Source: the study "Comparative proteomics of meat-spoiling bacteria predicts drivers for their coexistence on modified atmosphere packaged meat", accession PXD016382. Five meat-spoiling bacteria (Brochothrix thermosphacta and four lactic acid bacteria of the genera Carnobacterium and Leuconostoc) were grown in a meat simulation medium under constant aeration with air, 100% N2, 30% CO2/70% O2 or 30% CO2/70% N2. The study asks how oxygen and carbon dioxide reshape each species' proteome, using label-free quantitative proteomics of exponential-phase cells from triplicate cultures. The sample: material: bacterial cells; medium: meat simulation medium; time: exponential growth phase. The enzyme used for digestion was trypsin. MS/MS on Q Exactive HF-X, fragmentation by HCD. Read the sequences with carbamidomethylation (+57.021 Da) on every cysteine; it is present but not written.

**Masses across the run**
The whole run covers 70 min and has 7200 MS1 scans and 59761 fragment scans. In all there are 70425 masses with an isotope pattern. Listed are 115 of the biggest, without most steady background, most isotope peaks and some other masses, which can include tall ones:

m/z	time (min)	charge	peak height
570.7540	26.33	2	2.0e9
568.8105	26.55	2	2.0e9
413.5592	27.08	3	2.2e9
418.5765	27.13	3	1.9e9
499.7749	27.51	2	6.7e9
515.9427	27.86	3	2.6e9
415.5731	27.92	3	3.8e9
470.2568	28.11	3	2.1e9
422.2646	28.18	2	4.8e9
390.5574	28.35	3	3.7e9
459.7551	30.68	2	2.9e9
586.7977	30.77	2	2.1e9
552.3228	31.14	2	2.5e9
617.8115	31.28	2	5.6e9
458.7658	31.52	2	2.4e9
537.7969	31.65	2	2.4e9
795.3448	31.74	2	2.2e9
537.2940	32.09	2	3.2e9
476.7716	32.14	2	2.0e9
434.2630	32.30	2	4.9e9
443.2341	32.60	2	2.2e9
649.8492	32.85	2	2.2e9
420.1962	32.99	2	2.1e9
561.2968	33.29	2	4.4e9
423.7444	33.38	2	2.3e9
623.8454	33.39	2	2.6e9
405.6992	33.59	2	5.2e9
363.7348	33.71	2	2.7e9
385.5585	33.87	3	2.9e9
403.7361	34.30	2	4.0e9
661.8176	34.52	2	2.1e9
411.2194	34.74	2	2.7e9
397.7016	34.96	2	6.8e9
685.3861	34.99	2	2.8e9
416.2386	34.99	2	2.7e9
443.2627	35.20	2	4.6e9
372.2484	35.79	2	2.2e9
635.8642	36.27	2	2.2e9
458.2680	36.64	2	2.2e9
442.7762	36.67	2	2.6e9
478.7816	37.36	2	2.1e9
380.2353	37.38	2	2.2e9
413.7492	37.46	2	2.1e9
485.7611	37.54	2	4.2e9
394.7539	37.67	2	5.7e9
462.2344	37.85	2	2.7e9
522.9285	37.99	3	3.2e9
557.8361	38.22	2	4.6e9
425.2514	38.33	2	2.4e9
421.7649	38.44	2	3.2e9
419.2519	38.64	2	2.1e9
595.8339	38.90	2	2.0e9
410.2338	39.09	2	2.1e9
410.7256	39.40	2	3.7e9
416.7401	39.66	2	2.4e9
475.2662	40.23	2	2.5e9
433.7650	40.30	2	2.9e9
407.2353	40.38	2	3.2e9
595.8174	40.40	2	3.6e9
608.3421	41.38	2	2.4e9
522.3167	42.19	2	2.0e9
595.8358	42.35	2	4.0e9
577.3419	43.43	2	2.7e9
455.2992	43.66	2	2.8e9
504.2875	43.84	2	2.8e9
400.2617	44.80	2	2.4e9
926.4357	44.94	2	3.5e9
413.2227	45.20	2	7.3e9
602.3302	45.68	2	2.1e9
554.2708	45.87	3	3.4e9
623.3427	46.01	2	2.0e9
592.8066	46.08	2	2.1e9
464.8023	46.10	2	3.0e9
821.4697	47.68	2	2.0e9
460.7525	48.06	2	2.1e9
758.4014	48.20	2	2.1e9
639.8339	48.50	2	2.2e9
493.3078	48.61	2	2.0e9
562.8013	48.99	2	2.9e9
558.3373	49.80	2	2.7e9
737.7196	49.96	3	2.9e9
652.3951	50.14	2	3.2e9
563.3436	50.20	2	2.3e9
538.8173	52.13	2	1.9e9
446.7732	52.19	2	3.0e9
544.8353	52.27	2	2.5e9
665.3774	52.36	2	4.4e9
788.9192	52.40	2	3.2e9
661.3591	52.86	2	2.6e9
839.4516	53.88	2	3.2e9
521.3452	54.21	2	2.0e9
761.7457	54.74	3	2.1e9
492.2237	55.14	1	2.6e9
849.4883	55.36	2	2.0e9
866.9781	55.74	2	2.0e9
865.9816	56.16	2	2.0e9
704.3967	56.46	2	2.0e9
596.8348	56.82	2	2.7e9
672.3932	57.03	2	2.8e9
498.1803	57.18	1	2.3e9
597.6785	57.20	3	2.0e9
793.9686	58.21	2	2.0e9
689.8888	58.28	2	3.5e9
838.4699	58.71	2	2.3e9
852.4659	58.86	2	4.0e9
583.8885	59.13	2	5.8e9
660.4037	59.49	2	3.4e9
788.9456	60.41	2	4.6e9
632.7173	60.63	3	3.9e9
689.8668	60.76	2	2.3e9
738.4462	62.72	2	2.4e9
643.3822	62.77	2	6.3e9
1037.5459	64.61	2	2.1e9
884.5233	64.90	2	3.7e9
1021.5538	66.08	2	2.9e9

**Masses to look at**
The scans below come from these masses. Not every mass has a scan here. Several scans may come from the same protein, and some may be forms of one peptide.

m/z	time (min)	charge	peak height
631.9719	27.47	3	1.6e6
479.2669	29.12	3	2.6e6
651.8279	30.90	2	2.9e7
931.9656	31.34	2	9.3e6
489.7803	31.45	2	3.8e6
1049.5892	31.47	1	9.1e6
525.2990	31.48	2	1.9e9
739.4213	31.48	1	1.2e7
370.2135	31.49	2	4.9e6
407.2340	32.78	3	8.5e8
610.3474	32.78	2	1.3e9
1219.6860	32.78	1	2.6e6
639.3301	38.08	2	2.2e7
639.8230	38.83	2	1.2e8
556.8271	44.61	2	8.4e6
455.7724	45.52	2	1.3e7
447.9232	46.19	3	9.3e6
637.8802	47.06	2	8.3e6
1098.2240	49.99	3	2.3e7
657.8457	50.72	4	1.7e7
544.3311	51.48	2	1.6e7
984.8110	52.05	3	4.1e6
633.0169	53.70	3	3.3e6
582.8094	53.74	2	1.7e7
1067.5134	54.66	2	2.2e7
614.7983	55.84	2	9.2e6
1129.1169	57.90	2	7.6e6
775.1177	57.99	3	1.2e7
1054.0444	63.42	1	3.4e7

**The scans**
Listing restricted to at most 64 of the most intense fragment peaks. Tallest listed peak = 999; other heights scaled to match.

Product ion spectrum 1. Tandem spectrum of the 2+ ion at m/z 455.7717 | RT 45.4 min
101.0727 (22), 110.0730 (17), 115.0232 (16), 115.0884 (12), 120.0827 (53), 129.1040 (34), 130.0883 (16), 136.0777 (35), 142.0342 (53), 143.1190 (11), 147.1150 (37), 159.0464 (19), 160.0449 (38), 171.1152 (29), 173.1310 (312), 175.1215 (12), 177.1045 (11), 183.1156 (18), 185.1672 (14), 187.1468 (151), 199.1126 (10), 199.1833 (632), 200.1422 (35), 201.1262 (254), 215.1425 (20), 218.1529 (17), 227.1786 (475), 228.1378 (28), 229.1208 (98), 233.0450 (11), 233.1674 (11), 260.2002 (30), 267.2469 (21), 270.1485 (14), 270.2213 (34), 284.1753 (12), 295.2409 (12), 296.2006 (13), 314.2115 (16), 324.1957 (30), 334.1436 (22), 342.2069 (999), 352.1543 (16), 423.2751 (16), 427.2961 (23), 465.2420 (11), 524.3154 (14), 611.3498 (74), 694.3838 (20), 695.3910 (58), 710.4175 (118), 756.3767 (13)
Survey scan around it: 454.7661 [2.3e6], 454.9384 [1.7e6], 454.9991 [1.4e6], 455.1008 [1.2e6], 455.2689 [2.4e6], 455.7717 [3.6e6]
Peak assignments: y1 +K at 147.1150, y2 +L at 260.2002, y4 +TY at 524.3154, y5 +S at 611.3498, y6 +V at 710.4175, b2 +SL at 201.1262, y1-18 at 129.1040, y1-17 at 130.0883, b2-18 at 183.1156, a2 at 173.1310, STY-18 internal at 334.1436, STY internal at 352.1543, STYL internal at 465.2420, imm Y at 136.0777
Likeliest peptide: SLVSTYLK, 99%
Protein: Dephospho-CoA kinase (coaE, A0A1D2K8R8)

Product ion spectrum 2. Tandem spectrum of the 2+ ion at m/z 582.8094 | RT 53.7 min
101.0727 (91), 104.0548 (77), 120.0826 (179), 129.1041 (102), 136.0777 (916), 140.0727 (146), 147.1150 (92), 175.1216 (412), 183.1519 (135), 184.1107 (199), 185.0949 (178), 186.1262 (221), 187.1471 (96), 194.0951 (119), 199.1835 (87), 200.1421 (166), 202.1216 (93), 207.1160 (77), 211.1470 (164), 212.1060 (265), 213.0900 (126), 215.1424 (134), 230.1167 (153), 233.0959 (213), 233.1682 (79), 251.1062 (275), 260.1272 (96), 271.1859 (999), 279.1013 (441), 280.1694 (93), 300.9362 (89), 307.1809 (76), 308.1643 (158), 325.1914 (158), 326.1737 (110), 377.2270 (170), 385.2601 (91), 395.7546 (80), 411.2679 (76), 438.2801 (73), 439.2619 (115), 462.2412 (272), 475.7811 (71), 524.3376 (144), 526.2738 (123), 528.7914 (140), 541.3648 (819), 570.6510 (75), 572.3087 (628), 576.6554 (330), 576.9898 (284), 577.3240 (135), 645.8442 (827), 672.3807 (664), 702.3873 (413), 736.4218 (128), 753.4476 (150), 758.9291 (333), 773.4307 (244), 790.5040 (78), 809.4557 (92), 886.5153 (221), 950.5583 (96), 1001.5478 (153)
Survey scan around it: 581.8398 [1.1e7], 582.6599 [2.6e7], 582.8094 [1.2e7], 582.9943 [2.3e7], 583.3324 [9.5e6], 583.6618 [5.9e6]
Peak assignments: y1 +K at 147.1150, y3 +WE at 462.2412, y5 +PL at 672.3807, y6 +T at 773.4307, y7 +L at 886.5153, y8 +D at 1001.5478, b2 +YD at 279.1013, y1-18 at 129.1041, a2 at 251.1062, PLWE internal at 526.2738, imm Y at 136.0777
Likeliest peptide: YDLTPLWEK, 99%
Protein: DnaD domain protein (BTBSAS_210005, A0A1D2KD25)

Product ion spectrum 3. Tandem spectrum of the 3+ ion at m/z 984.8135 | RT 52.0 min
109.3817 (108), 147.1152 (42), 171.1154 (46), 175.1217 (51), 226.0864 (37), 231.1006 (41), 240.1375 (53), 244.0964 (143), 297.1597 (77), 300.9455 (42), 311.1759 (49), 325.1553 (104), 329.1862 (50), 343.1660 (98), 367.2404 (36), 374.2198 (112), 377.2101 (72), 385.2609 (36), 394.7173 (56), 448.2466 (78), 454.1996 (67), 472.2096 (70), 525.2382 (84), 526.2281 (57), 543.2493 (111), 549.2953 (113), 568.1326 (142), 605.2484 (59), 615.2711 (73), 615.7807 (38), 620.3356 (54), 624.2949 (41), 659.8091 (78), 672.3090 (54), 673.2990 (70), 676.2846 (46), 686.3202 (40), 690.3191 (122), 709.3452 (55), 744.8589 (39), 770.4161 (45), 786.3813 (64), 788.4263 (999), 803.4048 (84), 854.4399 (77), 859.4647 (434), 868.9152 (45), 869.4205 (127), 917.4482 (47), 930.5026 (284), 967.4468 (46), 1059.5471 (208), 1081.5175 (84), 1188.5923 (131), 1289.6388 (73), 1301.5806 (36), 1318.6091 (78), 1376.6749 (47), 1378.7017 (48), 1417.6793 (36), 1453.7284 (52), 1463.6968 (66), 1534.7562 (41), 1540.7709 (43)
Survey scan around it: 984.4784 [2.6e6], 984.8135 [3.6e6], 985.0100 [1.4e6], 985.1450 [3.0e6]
Peak assignments: y1 +K at 147.1152, y3 +TE at 377.2101, y4 +A at 448.2466, y5 +T at 549.2953, y6 +A at 620.3356, y8 +PA at 788.4263, y8^2 at 394.7173, y9 +A at 859.4647, y10 +A at 930.5026, y11 +E at 1059.5471, y12 +E at 1188.5923, y13 +T at 1289.6388, y14 +S at 1376.6749, y15 +S at 1463.6968, y16 +A at 1534.7562, b2 +EN at 244.0964, b3 +V at 343.1660, b4 +E at 472.2096, b5 +A at 543.2493, b6 +F at 690.3191, b7 +L at 803.4048, b8 +N at 917.4482, b13 at 1318.6091, b14 +V at 1417.6793, y8-18 at 770.4161, b2-18 at 226.0864, b3-18 at 325.1553, b4-18 at 454.1996, b5-18 at 525.2382, b6-18 at 672.3090, b6-17 at 673.2990, b7-17 at 786.3813, b13-17 at 1301.5806, AV internal at 171.1154, TE internal at 231.1006, AAP internal at 240.1375, AAPA internal at 311.1759, SAAV internal at 329.1862
Likeliest peptide: ENVEAFLNGDSAAVASSTEEAAPAATATEK picked at isotope +1, 99%
Protein: Dihydrolipoamide acetyltransferase component of pyruvate dehydrogenase complex (pdhC, A0A2X0S2Z0)

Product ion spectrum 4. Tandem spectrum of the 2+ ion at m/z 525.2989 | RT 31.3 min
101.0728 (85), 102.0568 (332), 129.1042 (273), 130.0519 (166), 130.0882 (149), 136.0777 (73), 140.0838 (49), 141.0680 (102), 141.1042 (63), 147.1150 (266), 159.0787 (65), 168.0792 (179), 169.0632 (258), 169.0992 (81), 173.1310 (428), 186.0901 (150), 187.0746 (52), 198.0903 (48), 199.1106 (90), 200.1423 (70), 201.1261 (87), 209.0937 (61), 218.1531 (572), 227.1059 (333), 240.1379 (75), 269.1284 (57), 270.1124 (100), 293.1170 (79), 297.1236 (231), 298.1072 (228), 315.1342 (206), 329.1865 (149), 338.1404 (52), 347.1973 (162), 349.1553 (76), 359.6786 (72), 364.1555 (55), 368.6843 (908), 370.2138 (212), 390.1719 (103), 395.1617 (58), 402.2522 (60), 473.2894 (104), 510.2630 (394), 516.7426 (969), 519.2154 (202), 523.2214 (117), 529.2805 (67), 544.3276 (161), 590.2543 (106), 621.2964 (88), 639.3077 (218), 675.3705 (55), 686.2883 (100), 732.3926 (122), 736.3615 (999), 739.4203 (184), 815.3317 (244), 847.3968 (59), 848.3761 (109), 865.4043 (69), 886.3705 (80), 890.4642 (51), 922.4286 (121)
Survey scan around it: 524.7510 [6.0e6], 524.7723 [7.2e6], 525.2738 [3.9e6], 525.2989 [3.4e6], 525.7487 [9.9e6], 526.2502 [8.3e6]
Peak assignments: y5 at 529.2805, y7 +PI at 739.4203, y7^2 at 370.2138, b3 +AAP at 240.1379, y9-17 at 890.4642
Likeliest peptide: AAPAPIAPGER, 90%
Protein: Dihydrolipoamide acetyltransferase component of pyruvate dehydrogenase complex (pdhC, A0A2X0S2Z0)

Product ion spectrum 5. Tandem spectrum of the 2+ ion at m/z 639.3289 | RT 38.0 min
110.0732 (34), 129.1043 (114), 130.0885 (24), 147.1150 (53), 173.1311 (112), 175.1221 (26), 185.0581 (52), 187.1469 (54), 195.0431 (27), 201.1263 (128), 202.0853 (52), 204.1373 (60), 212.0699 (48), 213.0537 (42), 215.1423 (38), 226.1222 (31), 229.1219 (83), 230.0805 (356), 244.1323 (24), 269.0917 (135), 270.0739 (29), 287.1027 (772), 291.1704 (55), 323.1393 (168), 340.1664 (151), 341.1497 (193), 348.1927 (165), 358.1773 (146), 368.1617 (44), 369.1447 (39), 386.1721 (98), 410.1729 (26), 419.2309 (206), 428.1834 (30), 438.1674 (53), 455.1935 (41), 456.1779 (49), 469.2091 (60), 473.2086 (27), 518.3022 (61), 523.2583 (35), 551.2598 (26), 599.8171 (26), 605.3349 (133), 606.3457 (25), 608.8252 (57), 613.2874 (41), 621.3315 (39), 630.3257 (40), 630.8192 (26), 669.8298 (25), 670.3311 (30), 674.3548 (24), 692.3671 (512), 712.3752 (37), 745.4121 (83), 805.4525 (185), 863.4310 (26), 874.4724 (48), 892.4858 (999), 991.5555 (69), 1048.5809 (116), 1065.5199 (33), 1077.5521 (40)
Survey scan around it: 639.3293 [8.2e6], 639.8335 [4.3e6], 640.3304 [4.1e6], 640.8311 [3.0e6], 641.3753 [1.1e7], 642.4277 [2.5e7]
Peak assignments: y1 +K at 147.1150, y2 +G at 204.1373, y3 +S at 291.1704, y4 +G at 348.1927, y5 +A at 419.2309, y6 +V at 518.3022, y7 +S at 605.3349, y8 +S at 692.3671, y9 +I at 805.4525, y10 +S at 892.4858, y11 +V at 991.5555, y12 +G at 1048.5809, b2 +DN at 230.0805, b3 +G at 287.1027, b4 +V at 386.1721, b5 +S at 473.2086, y1-18 at 129.1043, y1-17 at 130.0885, y8-18 at 674.3548, y10-18 at 874.4724, b2-18 at 212.0699, b2-17 at 213.0537, b3-18 at 269.0917, b3-17 at 270.0739, b4-18 at 368.1617, b4-17 at 369.1447, b5-18 at 455.1935, b5-17 at 456.1779, a2 at 202.0853, a4 at 358.1773, p-18^2 at 630.3257, p-17^2 at 630.8192, SI-28 internal at 173.1311, SI internal at 201.1263, GVS-18 internal at 226.1222, GVS internal at 244.1323
Likeliest peptide: DNGVSISSVAGSGK, 99%
Protein: Dihydrolipoamide acetyltransferase component of pyruvate dehydrogenase complex (pdhC, A0A2X0S2Z0)

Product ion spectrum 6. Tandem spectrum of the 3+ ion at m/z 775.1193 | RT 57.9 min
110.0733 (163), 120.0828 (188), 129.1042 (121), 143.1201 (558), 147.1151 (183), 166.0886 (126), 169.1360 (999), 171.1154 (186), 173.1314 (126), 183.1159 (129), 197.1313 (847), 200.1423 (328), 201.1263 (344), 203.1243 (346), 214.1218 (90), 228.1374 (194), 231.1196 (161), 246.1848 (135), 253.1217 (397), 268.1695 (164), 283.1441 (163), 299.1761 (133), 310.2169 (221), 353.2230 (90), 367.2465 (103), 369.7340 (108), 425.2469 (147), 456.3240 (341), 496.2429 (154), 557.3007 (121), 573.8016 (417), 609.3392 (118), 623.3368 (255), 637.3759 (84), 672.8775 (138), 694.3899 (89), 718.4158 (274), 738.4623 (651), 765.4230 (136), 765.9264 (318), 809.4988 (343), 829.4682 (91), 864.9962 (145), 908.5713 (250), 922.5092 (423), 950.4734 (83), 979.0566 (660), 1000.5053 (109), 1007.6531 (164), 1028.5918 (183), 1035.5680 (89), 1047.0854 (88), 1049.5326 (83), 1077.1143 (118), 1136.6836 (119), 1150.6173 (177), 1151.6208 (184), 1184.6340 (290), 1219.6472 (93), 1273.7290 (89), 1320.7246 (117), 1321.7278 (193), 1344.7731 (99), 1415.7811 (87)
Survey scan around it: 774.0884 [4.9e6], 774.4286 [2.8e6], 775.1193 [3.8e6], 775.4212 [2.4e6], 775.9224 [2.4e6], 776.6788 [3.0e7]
Peak assignments: y1 +K at 147.1151, y2 +V at 246.1848, y4 +PL at 456.3240, y7 +PGQ at 738.4623, y7^2 at 369.7340, y8 +A at 809.4988, y9 +V at 908.5713, y11 +EV at 1136.6836, y12^2 +H at 637.3759, y13 +A at 1344.7731, y17^2 at 864.9962, y18^2 +D at 922.5092, y19^2 +I at 979.0566, y20^2 +V at 1028.5918, y21^2 +P at 1077.1143, y21^3 at 718.4158, b2 +GL at 171.1154, b3 +P at 268.1695, b14 at 1415.7811, y1-18 at 129.1042, a2 at 143.1201, PGQ internal at 283.1441, LPV internal at 310.2169, PVID internal at 425.2469, imm H at 110.0733
Likeliest peptide: GLPVIDADVVAHEVVAPGQPLVK, 99%
Protein: Dephospho-CoA kinase (coaE, A0A1D2K8R8)
Another precursor seems to contribute: QVAVDLDIVVEYGK (2+), giving b2 at 228.1374, b3 at 299.1761, y6 at 694.3899, y10 at 1150.6173, y12 at 1320.7246

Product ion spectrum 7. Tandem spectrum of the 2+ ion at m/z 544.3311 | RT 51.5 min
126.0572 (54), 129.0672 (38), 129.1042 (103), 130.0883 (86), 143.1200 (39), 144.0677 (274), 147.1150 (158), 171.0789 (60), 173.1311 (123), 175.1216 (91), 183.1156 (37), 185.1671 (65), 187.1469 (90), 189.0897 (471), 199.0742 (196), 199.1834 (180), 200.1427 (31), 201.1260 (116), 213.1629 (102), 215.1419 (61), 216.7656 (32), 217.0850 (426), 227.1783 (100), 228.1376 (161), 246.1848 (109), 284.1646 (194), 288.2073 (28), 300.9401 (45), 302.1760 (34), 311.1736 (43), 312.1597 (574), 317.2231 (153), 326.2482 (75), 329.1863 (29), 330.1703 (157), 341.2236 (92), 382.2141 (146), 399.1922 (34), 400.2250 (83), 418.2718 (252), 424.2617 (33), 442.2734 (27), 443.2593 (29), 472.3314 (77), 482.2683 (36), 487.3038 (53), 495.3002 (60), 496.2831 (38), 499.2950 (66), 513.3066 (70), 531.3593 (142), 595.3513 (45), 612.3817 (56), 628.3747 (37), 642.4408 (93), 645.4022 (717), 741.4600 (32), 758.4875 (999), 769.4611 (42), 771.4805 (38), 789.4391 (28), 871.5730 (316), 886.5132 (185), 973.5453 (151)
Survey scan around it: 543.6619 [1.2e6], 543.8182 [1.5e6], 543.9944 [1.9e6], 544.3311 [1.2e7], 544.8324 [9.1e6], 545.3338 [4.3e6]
Peak assignments: y1 +K at 147.1150, y2 +V at 246.1848, y3 +A at 317.2231, y4 +T at 418.2718, y5 +I at 531.3593, y6 +N at 645.4022, y7 +L at 758.4875, y8 +I at 871.5730, b2 +DT at 217.0850, b3 +I at 330.1703, b4 +L at 443.2593, y1-18 at 129.1042, y1-17 at 130.0883, y6-17 at 628.3747, y7-17 at 741.4600, b2-18 at 199.0742, b3-18 at 312.1597, a2 at 189.0897, a3 at 302.1760, TI-28 internal at 187.1469, IL-28 internal at 199.1834, LN-28 internal at 200.1427, TI internal at 215.1419, IL internal at 227.1783, LN internal at 228.1376, NIT-18 internal at 311.1736, NIT internal at 329.1863, ILN internal at 341.2236, NITA internal at 400.2250, TILN internal at 442.2734
Likeliest peptide: DTILNITAVK, 99%
Protein: CdaA regulatory protein CdaR (CNY62_03630, A0A1D2L2N7)

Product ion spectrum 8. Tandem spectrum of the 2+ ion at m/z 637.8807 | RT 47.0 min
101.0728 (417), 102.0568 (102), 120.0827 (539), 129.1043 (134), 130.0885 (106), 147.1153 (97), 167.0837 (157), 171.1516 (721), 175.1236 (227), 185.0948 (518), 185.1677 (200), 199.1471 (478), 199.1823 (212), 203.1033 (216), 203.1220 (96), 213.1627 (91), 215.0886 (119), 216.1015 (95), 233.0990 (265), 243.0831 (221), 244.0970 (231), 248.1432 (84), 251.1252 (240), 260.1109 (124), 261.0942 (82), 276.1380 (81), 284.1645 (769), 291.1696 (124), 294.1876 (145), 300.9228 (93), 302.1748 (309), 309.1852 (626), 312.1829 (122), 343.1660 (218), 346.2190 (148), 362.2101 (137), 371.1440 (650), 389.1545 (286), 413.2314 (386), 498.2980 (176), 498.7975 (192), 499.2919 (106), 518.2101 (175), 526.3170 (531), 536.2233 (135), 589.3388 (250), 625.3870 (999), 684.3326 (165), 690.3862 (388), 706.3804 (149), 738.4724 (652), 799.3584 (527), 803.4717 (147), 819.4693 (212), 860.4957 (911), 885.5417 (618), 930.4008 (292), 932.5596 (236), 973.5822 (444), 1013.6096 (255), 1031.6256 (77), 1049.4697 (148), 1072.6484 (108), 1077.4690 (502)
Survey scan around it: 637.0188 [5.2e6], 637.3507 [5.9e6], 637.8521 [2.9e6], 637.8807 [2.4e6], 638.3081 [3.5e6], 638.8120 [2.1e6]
Peak assignments: y1 +K at 147.1153, y3 +SG at 291.1696, y4 +A at 362.2101, y7 +GGI at 589.3388, y8 +T at 690.3862, y9 +L at 803.4717, y10 +G at 860.4957, y11 +I at 973.5822, y12 +V at 1072.6484, b2 +TT at 203.1033, b3 +V at 302.1748, y1-18 at 129.1043, y1-17 at 130.0885, b2-18 at 185.0948, b3-18 at 284.1645, TGG internal at 216.1015
Likeliest peptide: TTVIGLTGGIASGK, 99%
Protein: Dephospho-CoA kinase (coaE, A0A1D2K8R8)
Another precursor seems to contribute: EMQFIVITHR (2+), giving b2 at 261.0942, y2 at 312.1829, b3 at 389.1545, y3 at 413.2314, y4 at 526.3170, b4 at 536.2233, y5 at 625.3870, y6 at 738.4724, y7 at 885.5417

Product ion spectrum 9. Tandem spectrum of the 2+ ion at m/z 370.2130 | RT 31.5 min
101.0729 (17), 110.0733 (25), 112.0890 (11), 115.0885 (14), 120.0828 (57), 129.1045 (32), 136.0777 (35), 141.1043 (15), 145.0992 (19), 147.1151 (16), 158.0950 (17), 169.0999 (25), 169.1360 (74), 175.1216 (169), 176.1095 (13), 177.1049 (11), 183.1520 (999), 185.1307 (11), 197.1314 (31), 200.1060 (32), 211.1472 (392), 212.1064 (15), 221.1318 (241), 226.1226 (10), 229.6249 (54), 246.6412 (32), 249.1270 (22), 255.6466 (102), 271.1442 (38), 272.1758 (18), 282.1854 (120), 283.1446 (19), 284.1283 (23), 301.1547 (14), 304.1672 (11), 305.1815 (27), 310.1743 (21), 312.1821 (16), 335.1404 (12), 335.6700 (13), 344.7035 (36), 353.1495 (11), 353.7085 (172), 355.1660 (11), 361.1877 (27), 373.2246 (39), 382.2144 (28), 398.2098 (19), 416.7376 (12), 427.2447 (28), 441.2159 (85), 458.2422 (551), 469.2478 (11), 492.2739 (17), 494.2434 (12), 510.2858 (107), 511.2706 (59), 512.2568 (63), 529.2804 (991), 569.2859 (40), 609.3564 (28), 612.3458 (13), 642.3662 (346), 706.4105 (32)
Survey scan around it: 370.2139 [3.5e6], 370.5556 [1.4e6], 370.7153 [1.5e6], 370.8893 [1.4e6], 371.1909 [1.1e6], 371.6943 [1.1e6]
Peak assignments: y1 +R at 175.1216, y2 +E at 304.1672, y3 +G at 361.1877, y4 +P at 458.2422, y4^2 at 229.6249, y5 +A at 529.2804, y6 +I at 642.3662, b2 +PI at 211.1472, b3 +A at 282.1854, y1-17 at 158.0950, y4-17 at 441.2159, y5-18 at 511.2706, y5-17 at 512.2568, a2 at 183.1520, AP-28 internal at 141.1043, AP internal at 169.0999, IA internal at 185.1307, APG internal at 226.1226, PGE internal at 284.1283, APGE internal at 355.1660, imm R-17 at 112.0890
Likeliest peptide: PIAPGER, 99%
Protein: Dihydrolipoamide acetyltransferase component of pyruvate dehydrogenase complex (pdhC, A0A2X0S2Z0)

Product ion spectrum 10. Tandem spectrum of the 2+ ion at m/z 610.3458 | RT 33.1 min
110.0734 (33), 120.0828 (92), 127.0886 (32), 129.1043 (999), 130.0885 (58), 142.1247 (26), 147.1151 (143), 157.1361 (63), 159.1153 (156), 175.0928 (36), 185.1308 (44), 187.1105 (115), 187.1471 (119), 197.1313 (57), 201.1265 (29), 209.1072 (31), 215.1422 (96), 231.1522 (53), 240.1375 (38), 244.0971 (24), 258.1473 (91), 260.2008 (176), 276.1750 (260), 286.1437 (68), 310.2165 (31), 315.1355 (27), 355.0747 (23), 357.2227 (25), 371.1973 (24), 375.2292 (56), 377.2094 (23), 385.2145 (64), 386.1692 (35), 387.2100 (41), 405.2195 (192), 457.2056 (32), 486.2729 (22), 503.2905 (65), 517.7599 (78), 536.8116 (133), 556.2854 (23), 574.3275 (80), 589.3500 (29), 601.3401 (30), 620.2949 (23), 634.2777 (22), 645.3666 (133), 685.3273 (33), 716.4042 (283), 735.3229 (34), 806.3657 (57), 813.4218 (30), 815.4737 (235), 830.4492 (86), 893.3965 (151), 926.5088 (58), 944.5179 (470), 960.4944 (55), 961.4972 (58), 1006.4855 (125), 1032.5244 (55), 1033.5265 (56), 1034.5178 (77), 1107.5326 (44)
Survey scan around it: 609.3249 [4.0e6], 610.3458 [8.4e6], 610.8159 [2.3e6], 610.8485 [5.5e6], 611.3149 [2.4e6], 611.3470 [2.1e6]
Peak assignments: y1 +K at 147.1151, y2 +I at 260.2008, y3 +D at 375.2292, y4 +Q at 503.2905, y5 +A at 574.3275, y6 +A at 645.3666, y7 +A at 716.4042, y8 +V at 815.4737, y9 +E at 944.5179, y10^2 +K at 536.8116, b2 +FK at 276.1750, b3 +E at 405.2195, b9 at 960.4944, y1-18 at 129.1043, y1-17 at 130.0885, y3-18 at 357.2227, y9-18 at 926.5088, b3-18 at 387.2100, p-18^2 at 601.3401, KE-18 internal at 240.1375, QD internal at 244.0971, KE internal at 258.1473, AQD internal at 315.1355, EVAA internal at 371.1973, imm F at 120.0828, b9 13C at 961.4972
Likeliest peptide: FKEVAAAQDIK, 99%
Protein: Dihydrolipoamide acetyltransferase component of pyruvate dehydrogenase complex (pdhC, A0A2X0S2Z0)

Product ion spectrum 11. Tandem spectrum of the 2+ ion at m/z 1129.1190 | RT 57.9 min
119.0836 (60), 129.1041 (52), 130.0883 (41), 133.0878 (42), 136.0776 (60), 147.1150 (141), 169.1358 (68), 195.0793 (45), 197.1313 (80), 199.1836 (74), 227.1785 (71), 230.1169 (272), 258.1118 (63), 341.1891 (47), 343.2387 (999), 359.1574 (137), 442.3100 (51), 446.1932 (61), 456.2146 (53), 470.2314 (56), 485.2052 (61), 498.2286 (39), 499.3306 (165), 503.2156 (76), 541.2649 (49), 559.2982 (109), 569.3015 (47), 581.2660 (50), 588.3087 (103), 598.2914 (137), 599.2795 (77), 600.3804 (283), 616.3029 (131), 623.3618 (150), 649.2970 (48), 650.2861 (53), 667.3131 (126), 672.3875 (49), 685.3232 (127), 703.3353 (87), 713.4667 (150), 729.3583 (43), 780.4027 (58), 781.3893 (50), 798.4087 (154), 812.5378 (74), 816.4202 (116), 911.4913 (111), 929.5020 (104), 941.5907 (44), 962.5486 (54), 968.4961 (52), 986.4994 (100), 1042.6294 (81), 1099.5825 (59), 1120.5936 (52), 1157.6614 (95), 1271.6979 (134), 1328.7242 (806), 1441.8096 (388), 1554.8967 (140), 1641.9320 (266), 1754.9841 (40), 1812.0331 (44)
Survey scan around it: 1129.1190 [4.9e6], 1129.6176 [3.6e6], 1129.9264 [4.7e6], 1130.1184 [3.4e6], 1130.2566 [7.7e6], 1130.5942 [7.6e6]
Peak assignments: y1 +K at 147.1150, y3 +PV at 343.2387, y4 +V at 442.3100, y5 +G at 499.3306, y6 +T at 600.3804, y7 +I at 713.4667, y8 +V at 812.5378, y10 +TE at 1042.6294, y11 +D at 1157.6614, y12 +N at 1271.6979, y13 +G at 1328.7242, y14 +L at 1441.8096, y15 +L at 1554.8967, y16 +S at 1641.9320, y18 +GL at 1812.0331, b2 +TQ at 230.1169, b3 +E at 359.1574, b4 +S at 446.1932, b5 +G at 503.2156, b6 +L at 616.3029, b7 +S at 703.3353, b8 +L at 816.4202, b9 +L at 929.5020, y1-18 at 129.1041, y1-17 at 130.0883, b5-18 at 485.2052, b6-18 at 598.2914, b6-17 at 599.2795, b7-18 at 685.3232, b8-18 at 798.4087, b9-18 at 911.4913, a6 at 588.3087, p-17^2 at 1120.5936, VP-28 internal at 169.1358, VP internal at 197.1313, LL-28 internal at 199.1836, LL internal at 227.1785, QE internal at 258.1118
Likeliest peptide: TQESGLSLLGNDTEVITGVPVK, 99%
Protein: CdaA regulatory protein CdaR (CNY62_03630, A0A1D2L2N7)

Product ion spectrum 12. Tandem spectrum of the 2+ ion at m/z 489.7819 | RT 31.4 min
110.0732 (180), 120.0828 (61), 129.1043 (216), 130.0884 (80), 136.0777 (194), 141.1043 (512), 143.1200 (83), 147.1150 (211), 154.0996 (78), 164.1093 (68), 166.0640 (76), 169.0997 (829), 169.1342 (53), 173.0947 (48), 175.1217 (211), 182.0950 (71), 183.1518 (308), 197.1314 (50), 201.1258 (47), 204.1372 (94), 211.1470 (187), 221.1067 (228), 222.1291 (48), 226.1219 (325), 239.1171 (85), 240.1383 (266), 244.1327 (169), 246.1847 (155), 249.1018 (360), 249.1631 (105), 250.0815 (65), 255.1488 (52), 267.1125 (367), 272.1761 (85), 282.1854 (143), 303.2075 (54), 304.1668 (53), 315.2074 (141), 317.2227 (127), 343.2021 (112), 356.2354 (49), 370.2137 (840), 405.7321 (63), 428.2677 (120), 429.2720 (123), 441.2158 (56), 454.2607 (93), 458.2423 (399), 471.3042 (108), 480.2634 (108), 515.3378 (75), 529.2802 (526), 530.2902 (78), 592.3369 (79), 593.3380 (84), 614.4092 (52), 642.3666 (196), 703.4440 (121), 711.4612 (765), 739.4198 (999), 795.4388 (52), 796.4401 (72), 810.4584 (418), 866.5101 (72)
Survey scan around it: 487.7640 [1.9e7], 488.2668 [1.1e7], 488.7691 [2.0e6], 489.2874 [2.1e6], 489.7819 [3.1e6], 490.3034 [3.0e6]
Against scan 4, the neutral mass is about 71.03 Da lighter. The two peak together, so the shorter may have broken off the longer in the ion source. The peaks in common include that scan's y5, y7 and y7^2. Shifted by that mass: that scan's b3 to 169.0997 (b2 here).
Peak assignments: y1 +R at 175.1217, y2 +E at 304.1668, y4 +PG at 458.2423, y5 +A at 529.2802, y6 +I at 642.3666, y7 +P at 739.4198, y7^2 at 370.2137, y8 +A at 810.4584, y8^2 at 405.7321, y9^2 +P at 454.2607, b2 +AP at 169.0997, b3 +A at 240.1383, y4-17 at 441.2158, b3-18 at 222.1291, a2 at 141.1043, PI-28 internal at 183.1518, PI internal at 211.1470, APG internal at 226.1219, API internal at 282.1854
Likeliest peptide: APAPIAPGER, 99%
Protein: Dihydrolipoamide acetyltransferase component of pyruvate dehydrogenase complex (pdhC, A0A2X0S2Z0)

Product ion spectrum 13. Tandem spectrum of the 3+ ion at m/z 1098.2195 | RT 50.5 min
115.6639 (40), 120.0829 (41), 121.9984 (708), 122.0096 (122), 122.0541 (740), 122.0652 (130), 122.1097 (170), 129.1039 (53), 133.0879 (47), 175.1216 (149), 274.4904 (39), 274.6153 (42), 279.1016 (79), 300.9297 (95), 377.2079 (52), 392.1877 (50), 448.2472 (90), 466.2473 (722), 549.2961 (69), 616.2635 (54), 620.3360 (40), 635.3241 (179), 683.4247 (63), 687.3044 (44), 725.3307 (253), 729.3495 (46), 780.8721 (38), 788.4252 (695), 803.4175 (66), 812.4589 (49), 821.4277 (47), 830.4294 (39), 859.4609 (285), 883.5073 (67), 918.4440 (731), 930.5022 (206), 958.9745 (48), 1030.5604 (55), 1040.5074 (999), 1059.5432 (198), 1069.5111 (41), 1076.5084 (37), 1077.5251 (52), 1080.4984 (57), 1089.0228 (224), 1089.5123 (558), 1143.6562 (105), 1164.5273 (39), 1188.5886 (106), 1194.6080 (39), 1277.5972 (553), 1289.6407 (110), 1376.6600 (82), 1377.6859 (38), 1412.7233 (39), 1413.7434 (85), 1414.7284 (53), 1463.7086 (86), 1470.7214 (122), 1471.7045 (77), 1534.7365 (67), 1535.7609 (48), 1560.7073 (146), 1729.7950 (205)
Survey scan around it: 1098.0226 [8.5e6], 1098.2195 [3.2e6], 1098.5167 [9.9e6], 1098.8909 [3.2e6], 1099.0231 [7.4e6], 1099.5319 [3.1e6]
Peak assignments: y3 +TEK at 377.2079, y4 +A at 448.2472, y5 +T at 549.2961, y6 +A at 620.3360, y8 +PA at 788.4252, y9 +A at 859.4609, y10 +A at 930.5022, y11 +E at 1059.5432, y12 +E at 1188.5886, y13 +T at 1289.6407, y14 +S at 1376.6600, y15 +S at 1463.7086, y16 +A at 1534.7365, b6 at 683.4247, b7 +E at 812.4589, b8 +A at 883.5073, b9 +F at 1030.5604, b10 +L at 1143.6562, b16^2 at 830.4294, y1-18 at 129.1039, b13-18 at 1412.7233, b16-18^2 at 821.4277, imm F at 120.0829
Likeliest peptide: VLKENVEAFLN[Deamidated]GDSAAVASSTEEAAPAATATEK, 90%
Protein: Dihydrolipoamide acetyltransferase component of pyruvate dehydrogenase complex (pdhC, A0A2X0S2Z0)

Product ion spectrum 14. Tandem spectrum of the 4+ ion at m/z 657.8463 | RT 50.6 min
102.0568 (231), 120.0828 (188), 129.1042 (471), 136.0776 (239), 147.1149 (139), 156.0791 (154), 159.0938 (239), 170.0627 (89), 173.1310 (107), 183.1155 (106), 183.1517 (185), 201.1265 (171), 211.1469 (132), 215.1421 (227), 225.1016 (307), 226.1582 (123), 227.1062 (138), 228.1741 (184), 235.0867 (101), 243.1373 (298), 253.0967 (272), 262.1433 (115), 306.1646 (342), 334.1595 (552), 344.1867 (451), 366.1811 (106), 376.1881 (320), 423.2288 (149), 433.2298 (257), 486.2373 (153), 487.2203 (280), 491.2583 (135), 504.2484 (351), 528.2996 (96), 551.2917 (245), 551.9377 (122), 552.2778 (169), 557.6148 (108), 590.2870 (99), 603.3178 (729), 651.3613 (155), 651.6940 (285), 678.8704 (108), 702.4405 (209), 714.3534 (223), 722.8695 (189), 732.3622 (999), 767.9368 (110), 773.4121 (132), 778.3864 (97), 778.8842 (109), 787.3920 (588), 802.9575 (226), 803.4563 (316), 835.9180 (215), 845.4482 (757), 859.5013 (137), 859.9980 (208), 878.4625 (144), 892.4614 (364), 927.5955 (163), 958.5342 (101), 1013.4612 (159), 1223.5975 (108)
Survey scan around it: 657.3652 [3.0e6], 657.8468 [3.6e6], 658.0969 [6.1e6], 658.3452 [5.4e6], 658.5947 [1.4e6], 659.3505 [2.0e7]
Peak assignments: y1 +K at 147.1149, y2 +D at 262.1433, y3 +N at 376.1881, y4 +Q at 504.2484, y5 +V at 603.3178, y6 +E at 732.3622, y7 +L at 845.4482, y7^2 at 423.2288, y8 +L at 958.5342, y9^2 +P at 528.2996, b2 +WF at 334.1595, b3 +V at 433.2298, b12^2 at 722.8695, b13^2 +E at 787.3920, b14^2 +P at 835.9180, b14^3 at 557.6148, b15^2 +L at 892.4614, y1-18 at 129.1042, y4-18 at 486.2373, y4-17 at 487.2203, y6-18 at 714.3534, b13-18^2 at 778.3864, b13-17^2 at 778.8842, a2 at 306.1646, PL-28 internal at 183.1517, PL internal at 211.1469, IE-28 internal at 215.1421, KP internal at 226.1582, EP internal at 227.1062, VK internal at 228.1741, IE internal at 243.1373, imm E at 102.0568, imm F at 120.0828, imm W at 159.0938
Likeliest peptide: WFVKPGDKIEEDEPLLEVQNDK, 99%
Protein: Dihydrolipoamide acetyltransferase component of pyruvate dehydrogenase complex (pdhC, A0A2X0S2Z0)

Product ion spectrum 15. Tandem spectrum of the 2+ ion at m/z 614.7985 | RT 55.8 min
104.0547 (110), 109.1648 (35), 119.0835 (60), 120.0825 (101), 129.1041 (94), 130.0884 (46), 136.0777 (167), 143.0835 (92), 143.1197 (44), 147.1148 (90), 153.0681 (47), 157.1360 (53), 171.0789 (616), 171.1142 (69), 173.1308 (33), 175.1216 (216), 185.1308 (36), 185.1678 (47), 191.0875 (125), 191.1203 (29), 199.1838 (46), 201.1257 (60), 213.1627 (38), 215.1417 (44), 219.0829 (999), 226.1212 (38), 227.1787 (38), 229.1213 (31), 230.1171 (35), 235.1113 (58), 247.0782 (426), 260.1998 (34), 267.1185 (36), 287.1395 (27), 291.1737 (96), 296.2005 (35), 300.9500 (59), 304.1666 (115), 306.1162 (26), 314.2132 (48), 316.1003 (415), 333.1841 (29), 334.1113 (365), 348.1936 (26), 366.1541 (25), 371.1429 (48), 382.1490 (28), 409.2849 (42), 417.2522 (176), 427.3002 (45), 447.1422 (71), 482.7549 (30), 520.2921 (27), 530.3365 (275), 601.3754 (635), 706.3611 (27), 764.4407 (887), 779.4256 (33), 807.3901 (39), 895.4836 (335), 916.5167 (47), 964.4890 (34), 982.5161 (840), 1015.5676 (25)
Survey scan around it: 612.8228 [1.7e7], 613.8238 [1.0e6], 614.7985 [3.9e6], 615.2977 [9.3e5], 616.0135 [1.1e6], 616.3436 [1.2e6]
Peak assignments: y1 +R at 175.1216, y2 +E at 304.1666, y3 +I at 417.2522, y4 +L at 530.3365, y5 +A at 601.3754, y6 +Y at 764.4407, y7 +M at 895.4836, y8 +S at 982.5161, b2 +DM at 247.0782, b3 +S at 334.1113, y2-17 at 287.1395, y8-18^2 at 482.7549, b3-18 at 316.1003, b4-18 at 447.1422, a2 at 219.0829, a3 at 306.1162, AL-28 internal at 157.1360, AL internal at 185.1308, LI-28 internal at 199.1838, LI internal at 227.1787, YA internal at 235.1113, MYA internal at 366.1541, SMY internal at 382.1490, imm M at 104.0547, imm Y at 136.0777
Likeliest peptide: DMSMYALIER, 99%
Protein: DnaD domain protein (BTBSAS_210005, A0A1D2KD25)

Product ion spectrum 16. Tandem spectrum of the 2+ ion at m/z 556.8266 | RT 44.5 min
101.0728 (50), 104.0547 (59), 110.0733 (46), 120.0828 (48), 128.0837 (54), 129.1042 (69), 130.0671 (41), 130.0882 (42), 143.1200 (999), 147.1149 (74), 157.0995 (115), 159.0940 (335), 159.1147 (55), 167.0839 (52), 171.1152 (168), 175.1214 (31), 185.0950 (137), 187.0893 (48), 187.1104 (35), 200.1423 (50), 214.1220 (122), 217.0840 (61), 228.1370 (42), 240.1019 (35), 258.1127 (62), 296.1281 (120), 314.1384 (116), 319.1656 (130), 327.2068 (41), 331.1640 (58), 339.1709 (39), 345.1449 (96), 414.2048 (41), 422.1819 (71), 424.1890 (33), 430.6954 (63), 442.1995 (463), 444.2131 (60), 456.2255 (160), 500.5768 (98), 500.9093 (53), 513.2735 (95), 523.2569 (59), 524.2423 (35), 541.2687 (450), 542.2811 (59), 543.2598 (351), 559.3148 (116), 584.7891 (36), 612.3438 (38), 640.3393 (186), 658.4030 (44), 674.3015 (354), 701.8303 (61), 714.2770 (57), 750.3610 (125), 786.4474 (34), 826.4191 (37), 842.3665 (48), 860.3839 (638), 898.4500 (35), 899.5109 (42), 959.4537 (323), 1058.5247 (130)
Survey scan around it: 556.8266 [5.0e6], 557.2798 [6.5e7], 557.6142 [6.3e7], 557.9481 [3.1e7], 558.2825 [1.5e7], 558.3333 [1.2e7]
Peak assignments: y1 +K at 147.1149, y5 at 559.3148, y7 +QV at 786.4474, b2 +VN at 214.1220, b3 +I at 327.2068, y1-18 at 129.1042, y1-17 at 130.0882, imm Q at 101.0728
Likeliest peptide: VNIQVPDSIK, 90%
Protein: CdaA regulatory protein CdaR (CNY62_03630, A0A1D2L2N7)
Another precursor seems to contribute: GLPSEQVVWMSHGDK (3+), giving b2 at 171.1152, y3 at 319.1656, y4 at 456.2255, y5 at 543.2598, y6 at 674.3015, y7 at 860.3839, y8 at 959.4537, y9 at 1058.5247

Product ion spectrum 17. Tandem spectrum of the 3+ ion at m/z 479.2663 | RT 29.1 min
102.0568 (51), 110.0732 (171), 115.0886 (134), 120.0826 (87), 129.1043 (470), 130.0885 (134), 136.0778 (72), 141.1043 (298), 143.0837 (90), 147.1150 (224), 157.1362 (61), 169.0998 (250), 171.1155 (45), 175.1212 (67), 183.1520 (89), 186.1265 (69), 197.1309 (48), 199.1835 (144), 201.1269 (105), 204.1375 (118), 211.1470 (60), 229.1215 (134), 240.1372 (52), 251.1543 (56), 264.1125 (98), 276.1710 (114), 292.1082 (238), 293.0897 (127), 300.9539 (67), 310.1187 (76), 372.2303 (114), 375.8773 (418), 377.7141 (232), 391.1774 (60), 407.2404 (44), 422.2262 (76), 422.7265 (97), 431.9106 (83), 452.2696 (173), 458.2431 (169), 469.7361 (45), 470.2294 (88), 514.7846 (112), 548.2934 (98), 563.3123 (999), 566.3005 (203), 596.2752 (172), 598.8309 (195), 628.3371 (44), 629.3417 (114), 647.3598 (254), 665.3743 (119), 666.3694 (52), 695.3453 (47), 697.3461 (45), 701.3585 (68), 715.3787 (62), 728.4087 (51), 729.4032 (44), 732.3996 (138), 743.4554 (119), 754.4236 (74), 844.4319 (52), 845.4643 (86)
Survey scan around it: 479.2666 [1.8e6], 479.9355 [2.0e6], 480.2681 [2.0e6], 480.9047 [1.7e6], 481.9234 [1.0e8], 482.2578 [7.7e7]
Peak assignments: y1 +R at 175.1212, y2 +T at 276.1710, y7 at 844.4319, y7^2 at 422.7265, y8^2 +A at 458.2431, y9^2 +I at 514.7846, y10^2 +P at 563.3123, y11^2 +A at 598.8309, y12^2 +P at 647.3598, y12^3 at 431.9106, b2 +AA at 143.0837, b3 +P at 240.1372, a2 at 115.0886, imm E at 102.0568
Likeliest peptide: AAPAPIAPGERETR, 99%
Protein: Dihydrolipoamide acetyltransferase component of pyruvate dehydrogenase complex (pdhC, A0A2X0S2Z0)

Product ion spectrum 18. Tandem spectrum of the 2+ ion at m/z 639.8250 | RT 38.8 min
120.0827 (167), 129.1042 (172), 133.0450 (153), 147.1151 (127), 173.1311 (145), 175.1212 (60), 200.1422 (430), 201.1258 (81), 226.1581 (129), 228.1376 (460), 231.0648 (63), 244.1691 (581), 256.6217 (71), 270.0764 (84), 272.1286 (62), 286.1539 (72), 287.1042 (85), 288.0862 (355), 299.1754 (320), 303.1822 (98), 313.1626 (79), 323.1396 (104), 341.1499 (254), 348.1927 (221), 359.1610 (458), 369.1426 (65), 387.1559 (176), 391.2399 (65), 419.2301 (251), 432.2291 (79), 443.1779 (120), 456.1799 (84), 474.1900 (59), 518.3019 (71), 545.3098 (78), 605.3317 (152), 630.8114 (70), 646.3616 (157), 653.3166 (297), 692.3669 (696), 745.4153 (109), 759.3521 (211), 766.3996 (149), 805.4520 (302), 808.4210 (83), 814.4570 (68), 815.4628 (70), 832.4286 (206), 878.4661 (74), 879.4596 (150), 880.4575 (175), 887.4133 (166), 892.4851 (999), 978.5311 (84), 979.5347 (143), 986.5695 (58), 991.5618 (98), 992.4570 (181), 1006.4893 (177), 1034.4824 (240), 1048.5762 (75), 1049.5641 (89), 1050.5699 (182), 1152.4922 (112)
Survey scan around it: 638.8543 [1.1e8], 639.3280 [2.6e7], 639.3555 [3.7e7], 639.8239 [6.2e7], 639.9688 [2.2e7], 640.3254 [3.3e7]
Against scan 5, this peptide measures about 0.99 Da heavier. The peaks in common include that scan's y5, y6, y7, y8, y9, y10, y11 and y12. Moved by the same mass: that scan's b4 to 387.1559, b5 to 474.1900.
Peak assignments: y1 +K at 147.1151, y4 +GSG at 348.1927, y5 +A at 419.2301, y6 +V at 518.3019, y7 +S at 605.3317, y8 +S at 692.3669, y9 +I at 805.4520, y10 +S at 892.4851, y11 +V at 991.5618, y12 +G at 1048.5762, b2 +DN[Deamidated] at 231.0648, b3 +G at 288.0862, b4 +V at 387.1559, b5 +S at 474.1900, y1-18 at 129.1042, b3-18 at 270.0764, b4-18 at 369.1426, b5-18 at 456.1799, a4 at 359.1610, p-18^2 at 630.8114, VAG internal at 228.1376, N[Deamidated]GV internal at 272.1286
Likeliest peptide: DN[Deamidated]GVSISSVAGSGK, 98%
Protein: Dihydrolipoamide acetyltransferase component of pyruvate dehydrogenase complex (pdhC, A0A2X0S2Z0)

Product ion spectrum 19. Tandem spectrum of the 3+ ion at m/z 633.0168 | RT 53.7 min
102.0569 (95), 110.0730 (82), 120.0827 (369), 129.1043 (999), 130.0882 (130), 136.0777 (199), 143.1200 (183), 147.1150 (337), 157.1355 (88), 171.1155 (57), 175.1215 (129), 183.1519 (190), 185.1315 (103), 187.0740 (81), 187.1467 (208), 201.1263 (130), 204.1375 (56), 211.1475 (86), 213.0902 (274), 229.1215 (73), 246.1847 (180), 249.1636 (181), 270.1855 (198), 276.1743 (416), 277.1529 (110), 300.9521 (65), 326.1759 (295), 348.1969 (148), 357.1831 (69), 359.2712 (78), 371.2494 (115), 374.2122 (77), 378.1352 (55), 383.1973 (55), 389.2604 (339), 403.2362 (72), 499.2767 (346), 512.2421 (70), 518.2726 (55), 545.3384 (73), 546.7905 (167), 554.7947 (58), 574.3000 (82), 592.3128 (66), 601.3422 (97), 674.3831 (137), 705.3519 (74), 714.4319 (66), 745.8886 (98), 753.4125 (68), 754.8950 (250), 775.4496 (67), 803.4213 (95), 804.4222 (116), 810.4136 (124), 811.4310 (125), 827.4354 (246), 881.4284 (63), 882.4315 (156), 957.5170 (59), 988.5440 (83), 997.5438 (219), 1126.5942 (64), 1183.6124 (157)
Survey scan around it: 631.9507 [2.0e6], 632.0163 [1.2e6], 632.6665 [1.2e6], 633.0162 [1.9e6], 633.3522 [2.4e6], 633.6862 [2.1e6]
Peak assignments: y1 +K at 147.1150, y2 +V at 246.1847, y3 +I at 359.2712, y5 +GE at 545.3384, y6 +E at 674.3831, y7 +H[Oxidation] at 827.4354, y9 +GI at 997.5438, y9^2 at 499.2767, y10 +E at 1126.5942, y11 +G at 1183.6124, y11^2 at 592.3128, y14^2 +PDI at 754.8950, y15^2 +L at 811.4310, b2 +FK at 276.1743, b3 +L at 389.2604, b5 +PD at 601.3422, b6 +I at 714.4319, b9 +GEG at 957.5170, y1-18 at 129.1043, y1-17 at 130.0882, y7-17 at 810.4136, y10-18^2 at 554.7947, y14-18^2 at 745.8886, b3-18 at 371.2494, IG-28 internal at 143.1200, IG internal at 171.1155, LP-28 internal at 183.1519, GE internal at 187.0740, DI-28 internal at 201.1263, LP internal at 211.1475, PD internal at 213.0902, DI internal at 229.1215, LPD internal at 326.1759, IGEG internal at 357.1831, PDIG internal at 383.1973, PDIGE internal at 512.2421, imm E at 102.0569, imm H at 110.0730, imm F at 120.0827
Likeliest peptide: FKLPDIGEGIH[Oxidation]EGEIVK, 90%
Protein: Dihydrolipoamide acetyltransferase component of pyruvate dehydrogenase complex (pdhC, A0A2X0S2Z0)

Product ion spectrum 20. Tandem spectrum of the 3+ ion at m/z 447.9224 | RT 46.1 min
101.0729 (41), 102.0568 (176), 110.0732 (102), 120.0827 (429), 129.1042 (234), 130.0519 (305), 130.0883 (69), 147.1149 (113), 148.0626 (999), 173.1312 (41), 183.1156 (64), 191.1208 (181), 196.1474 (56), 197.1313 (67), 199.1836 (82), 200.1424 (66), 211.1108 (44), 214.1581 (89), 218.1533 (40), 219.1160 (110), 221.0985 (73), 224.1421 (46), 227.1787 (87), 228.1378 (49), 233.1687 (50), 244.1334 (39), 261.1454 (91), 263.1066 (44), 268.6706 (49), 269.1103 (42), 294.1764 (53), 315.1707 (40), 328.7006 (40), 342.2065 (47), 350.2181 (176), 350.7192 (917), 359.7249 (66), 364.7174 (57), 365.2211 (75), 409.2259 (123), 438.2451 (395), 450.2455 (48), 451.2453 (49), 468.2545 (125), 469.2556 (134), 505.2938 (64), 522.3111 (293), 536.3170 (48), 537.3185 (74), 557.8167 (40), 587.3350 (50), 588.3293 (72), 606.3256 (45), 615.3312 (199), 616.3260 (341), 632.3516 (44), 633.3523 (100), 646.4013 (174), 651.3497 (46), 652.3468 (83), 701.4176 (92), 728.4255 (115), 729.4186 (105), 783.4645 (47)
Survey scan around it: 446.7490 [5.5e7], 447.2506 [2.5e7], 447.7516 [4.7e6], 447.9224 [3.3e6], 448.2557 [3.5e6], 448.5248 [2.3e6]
Peak assignments: y1 +K at 147.1149, y2 +A at 218.1533, y3 +F at 365.2211, y3^2 at 183.1156, y6 +PAI at 646.4013, y7 +H at 783.4645, y10^2 +SLM at 557.8167, b2 +LN at 228.1378, b3 +S at 315.1707, y1-18 at 129.1042, y1-17 at 130.0883, y11-17^2 at 606.3256, b2-17 at 211.1108, a2 at 200.1424, imm H at 110.0732, imm F at 120.0827
Likeliest peptide: LNSLMHPAIFAK, 99%
Protein: Dephospho-CoA kinase (coaE, A0A1D2K8R8)

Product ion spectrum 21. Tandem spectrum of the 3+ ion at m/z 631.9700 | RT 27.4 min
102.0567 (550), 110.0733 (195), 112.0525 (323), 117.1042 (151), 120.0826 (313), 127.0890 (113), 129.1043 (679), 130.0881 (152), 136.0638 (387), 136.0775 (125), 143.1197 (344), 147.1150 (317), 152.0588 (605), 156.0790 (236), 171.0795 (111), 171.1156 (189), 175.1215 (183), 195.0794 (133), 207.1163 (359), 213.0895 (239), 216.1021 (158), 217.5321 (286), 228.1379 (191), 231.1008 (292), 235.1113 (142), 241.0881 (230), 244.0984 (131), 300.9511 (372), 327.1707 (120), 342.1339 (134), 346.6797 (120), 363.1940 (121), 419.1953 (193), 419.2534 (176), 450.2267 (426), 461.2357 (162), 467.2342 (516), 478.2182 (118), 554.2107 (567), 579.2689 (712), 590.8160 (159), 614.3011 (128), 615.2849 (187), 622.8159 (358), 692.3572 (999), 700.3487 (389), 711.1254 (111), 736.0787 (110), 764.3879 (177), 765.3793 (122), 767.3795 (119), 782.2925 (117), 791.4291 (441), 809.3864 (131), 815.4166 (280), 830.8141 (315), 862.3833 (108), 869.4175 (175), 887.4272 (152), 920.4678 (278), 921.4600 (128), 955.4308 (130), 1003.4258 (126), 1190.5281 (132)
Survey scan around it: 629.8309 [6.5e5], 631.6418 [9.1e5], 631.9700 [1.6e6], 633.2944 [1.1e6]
Peak assignments: y1 +K at 147.1150, y3 +SE at 363.1940, y4 +S at 450.2267, y5 +E at 579.2689, y6 +I at 692.3572, y6^2 at 346.6797, y7 +V at 791.4291, y8 +E at 920.4678, y13^2 at 767.3795, y1-18 at 129.1043, y1-17 at 130.0881, y14-17^2 at 809.3864, b2-18 at 241.0881, b3-18 at 342.1339, b8-18 at 955.4308, b8-18^2 at 478.2182, a1 at 102.0567, a2 at 231.1008
Likeliest peptide: EETNKQNEEVIESSEK picked at isotope +1, 98%
Protein: CdaA regulatory protein CdaR (CNY62_03630, A0A1D2L2N7)

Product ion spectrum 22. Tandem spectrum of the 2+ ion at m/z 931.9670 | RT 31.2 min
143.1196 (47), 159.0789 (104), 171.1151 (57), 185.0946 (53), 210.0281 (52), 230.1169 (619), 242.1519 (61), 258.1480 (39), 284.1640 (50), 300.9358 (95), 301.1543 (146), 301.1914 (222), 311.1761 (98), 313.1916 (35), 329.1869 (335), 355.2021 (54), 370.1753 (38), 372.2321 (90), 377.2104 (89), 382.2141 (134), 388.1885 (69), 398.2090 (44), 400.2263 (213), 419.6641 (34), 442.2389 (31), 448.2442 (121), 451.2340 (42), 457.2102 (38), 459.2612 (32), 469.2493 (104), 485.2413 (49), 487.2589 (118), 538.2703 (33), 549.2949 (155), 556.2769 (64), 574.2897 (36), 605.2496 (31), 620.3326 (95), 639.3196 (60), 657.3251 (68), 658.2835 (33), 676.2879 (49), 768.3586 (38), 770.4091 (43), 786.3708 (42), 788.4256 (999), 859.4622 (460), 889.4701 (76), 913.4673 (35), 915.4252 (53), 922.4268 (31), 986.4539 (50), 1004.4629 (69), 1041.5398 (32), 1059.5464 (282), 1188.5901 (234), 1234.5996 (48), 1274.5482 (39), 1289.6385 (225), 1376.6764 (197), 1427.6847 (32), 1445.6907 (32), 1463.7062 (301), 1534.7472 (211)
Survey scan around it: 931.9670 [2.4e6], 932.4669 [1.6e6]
Relative to scan 13, the neutral mass is about 1429.72 Da lighter. Recurring here: that scan's y8, y9, y11, y12, y13, y14, y15 and y16.
Peak assignments: y3 +TEK at 377.2104, y4 +A at 448.2442, y5 +T at 549.2949, y6 +A at 620.3326, y8 +PA at 788.4256, y9 +A at 859.4622, y11 +EA at 1059.5464, y12 +E at 1188.5901, y13 +T at 1289.6385, y14 +S at 1376.6764, y15 +S at 1463.7062, y16 +A at 1534.7472, b2 +SA at 159.0789, b3 +A at 230.1169, b4 +V at 329.1869, b5 +A at 400.2263, b6 +S at 487.2589, b7 +S at 574.2897, b11 at 1004.4629, y2-18 at 258.1480, y8-18 at 770.4091, y10-17 at 913.4673, y11-18 at 1041.5398, y15-18 at 1445.6907, b4-18 at 311.1761, b5-18 at 382.2141, b6-18 at 469.2493, b7-18 at 556.2769, b8-18 at 657.3251, b9-18 at 786.3708, b10-18 at 915.4252, b11-18 at 986.4539, a4 at 301.1914, a5 at 372.2321, a6 at 459.2612, AV-28 internal at 143.1196, AV internal at 171.1151, AAV internal at 242.1519, AAVA internal at 313.1916
Likeliest peptide: SAAVASSTEEAAPAATATEK, 99%
Protein: Dihydrolipoamide acetyltransferase component of pyruvate dehydrogenase complex (pdhC, A0A2X0S2Z0)

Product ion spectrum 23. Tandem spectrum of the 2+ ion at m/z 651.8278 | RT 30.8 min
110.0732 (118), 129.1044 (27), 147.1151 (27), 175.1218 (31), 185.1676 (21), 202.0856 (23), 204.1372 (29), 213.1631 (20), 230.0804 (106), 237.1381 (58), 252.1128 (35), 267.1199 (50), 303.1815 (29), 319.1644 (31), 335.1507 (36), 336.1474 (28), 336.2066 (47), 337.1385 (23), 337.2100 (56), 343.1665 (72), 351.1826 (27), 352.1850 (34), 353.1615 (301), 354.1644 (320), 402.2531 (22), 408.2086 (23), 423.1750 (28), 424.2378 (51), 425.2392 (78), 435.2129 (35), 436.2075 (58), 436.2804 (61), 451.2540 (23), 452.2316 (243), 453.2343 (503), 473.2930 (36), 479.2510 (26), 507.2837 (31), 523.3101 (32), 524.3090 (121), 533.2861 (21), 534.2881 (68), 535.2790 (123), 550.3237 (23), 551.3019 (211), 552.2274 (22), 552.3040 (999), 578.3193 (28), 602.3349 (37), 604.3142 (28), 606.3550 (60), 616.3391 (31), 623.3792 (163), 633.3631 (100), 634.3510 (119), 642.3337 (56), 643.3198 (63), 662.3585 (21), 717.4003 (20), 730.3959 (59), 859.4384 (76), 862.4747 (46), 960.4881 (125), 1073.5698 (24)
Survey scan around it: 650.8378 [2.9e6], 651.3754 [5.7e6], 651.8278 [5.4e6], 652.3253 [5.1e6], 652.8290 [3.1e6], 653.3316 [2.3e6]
Peak assignments: y1 +R at 175.1218, y2 +Q at 303.1815, y3 +V at 402.2531, y4 +A at 473.2930, y5 +E at 602.3349, y6 +Q at 730.3959, y7 +E at 859.4384, y8 +T at 960.4881, y9 +L at 1073.5698, b2 +ND at 230.0804, b3 +L at 343.1665, a2 at 202.0856, p-17^2 at 643.3198
Likeliest peptide: NDLTEQEAVQR, 90%
Protein: Dephospho-CoA kinase (coaE, A0A1D2K8R8)

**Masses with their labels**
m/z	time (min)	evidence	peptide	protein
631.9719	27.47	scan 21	EETNKQNEEVIESSEK picked at isotope +1	CdaA regulatory protein CdaR (A0A1D2L2N7)
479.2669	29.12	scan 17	AAPAPIAPGERETR	pdhC
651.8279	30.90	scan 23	NDLTEQEAVQR	coaE
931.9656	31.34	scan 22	SAAVASSTEEAAPAATATEK	pdhC
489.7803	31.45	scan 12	APAPIAPGER	pdhC
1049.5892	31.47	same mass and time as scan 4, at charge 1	AAPAPIAPGER	pdhC
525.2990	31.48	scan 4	AAPAPIAPGER	pdhC
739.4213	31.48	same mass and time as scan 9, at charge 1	PIAPGER	pdhC
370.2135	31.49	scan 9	PIAPGER	pdhC
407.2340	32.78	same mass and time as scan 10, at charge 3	FKEVAAAQDIK	pdhC
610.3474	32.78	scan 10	FKEVAAAQDIK	pdhC
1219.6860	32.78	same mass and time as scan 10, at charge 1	FKEVAAAQDIK	pdhC
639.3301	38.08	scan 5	DNGVSISSVAGSGK	pdhC
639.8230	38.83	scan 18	DN[Deamidated]GVSISSVAGSGK	pdhC
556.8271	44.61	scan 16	VNIQVPDSIK	CdaA regulatory protein CdaR (A0A1D2L2N7)
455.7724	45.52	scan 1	SLVSTYLK	coaE
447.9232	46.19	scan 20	LNSLMHPAIFAK	coaE
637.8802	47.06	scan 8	TTVIGLTGGIASGK	coaE
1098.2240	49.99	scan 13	VLKENVEAFLN[Deamidated]GDSAAVASSTEEAAPAATATEK	pdhC
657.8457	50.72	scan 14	WFVKPGDKIEEDEPLLEVQNDK	pdhC
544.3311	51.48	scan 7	DTILNITAVK	CdaA regulatory protein CdaR (A0A1D2L2N7)
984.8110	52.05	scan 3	ENVEAFLNGDSAAVASSTEEAAPAATATEK picked at isotope +1	pdhC
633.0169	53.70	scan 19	FKLPDIGEGIH[Oxidation]EGEIVK	pdhC
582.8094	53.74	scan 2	YDLTPLWEK	DnaD domain protein (A0A1D2KD25)
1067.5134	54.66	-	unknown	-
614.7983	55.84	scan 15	DMSMYALIER	DnaD domain protein (A0A1D2KD25)
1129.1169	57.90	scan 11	TQESGLSLLGNDTEVITGVPVK	CdaA regulatory protein CdaR (A0A1D2L2N7)
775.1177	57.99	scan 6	GLPVIDADVVAHEVVAPGQPLVK	coaE
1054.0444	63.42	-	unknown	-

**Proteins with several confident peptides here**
- Scans 1, 6, 8, 20 and 23: 5 peptides of Dephospho-CoA kinase (coaE, A0A1D2K8R8). These scans cover residues 2-23, 26-48, 83-94 and 147-157 of its 199 residues.
- Scans 2 and 15: 2 peptides of DnaD domain protein (BTBSAS_210005, A0A1D2KD25). These scans cover residues 97-105 and 126-135 of its 244 residues.
- Scans 3, 4, 5, 9, 10, 12, 13, 14, 17, 18, 19 and 22: 11 peptides of Dihydrolipoamide acetyltransferase component of pyruvate dehydrogenase complex (pdhC, A0A2X0S2Z0). These scans cover residues 5-43, 148-161, 165-211 and 253-263 of its 439 residues.
- Scans 7, 11, 16 and 21: 4 peptides of CdaA regulatory protein CdaR (CNY62_03630, A0A1D2L2N7). These scans cover residues 35-56, 175-184, 294-303 and 325-340 of its 377 residues.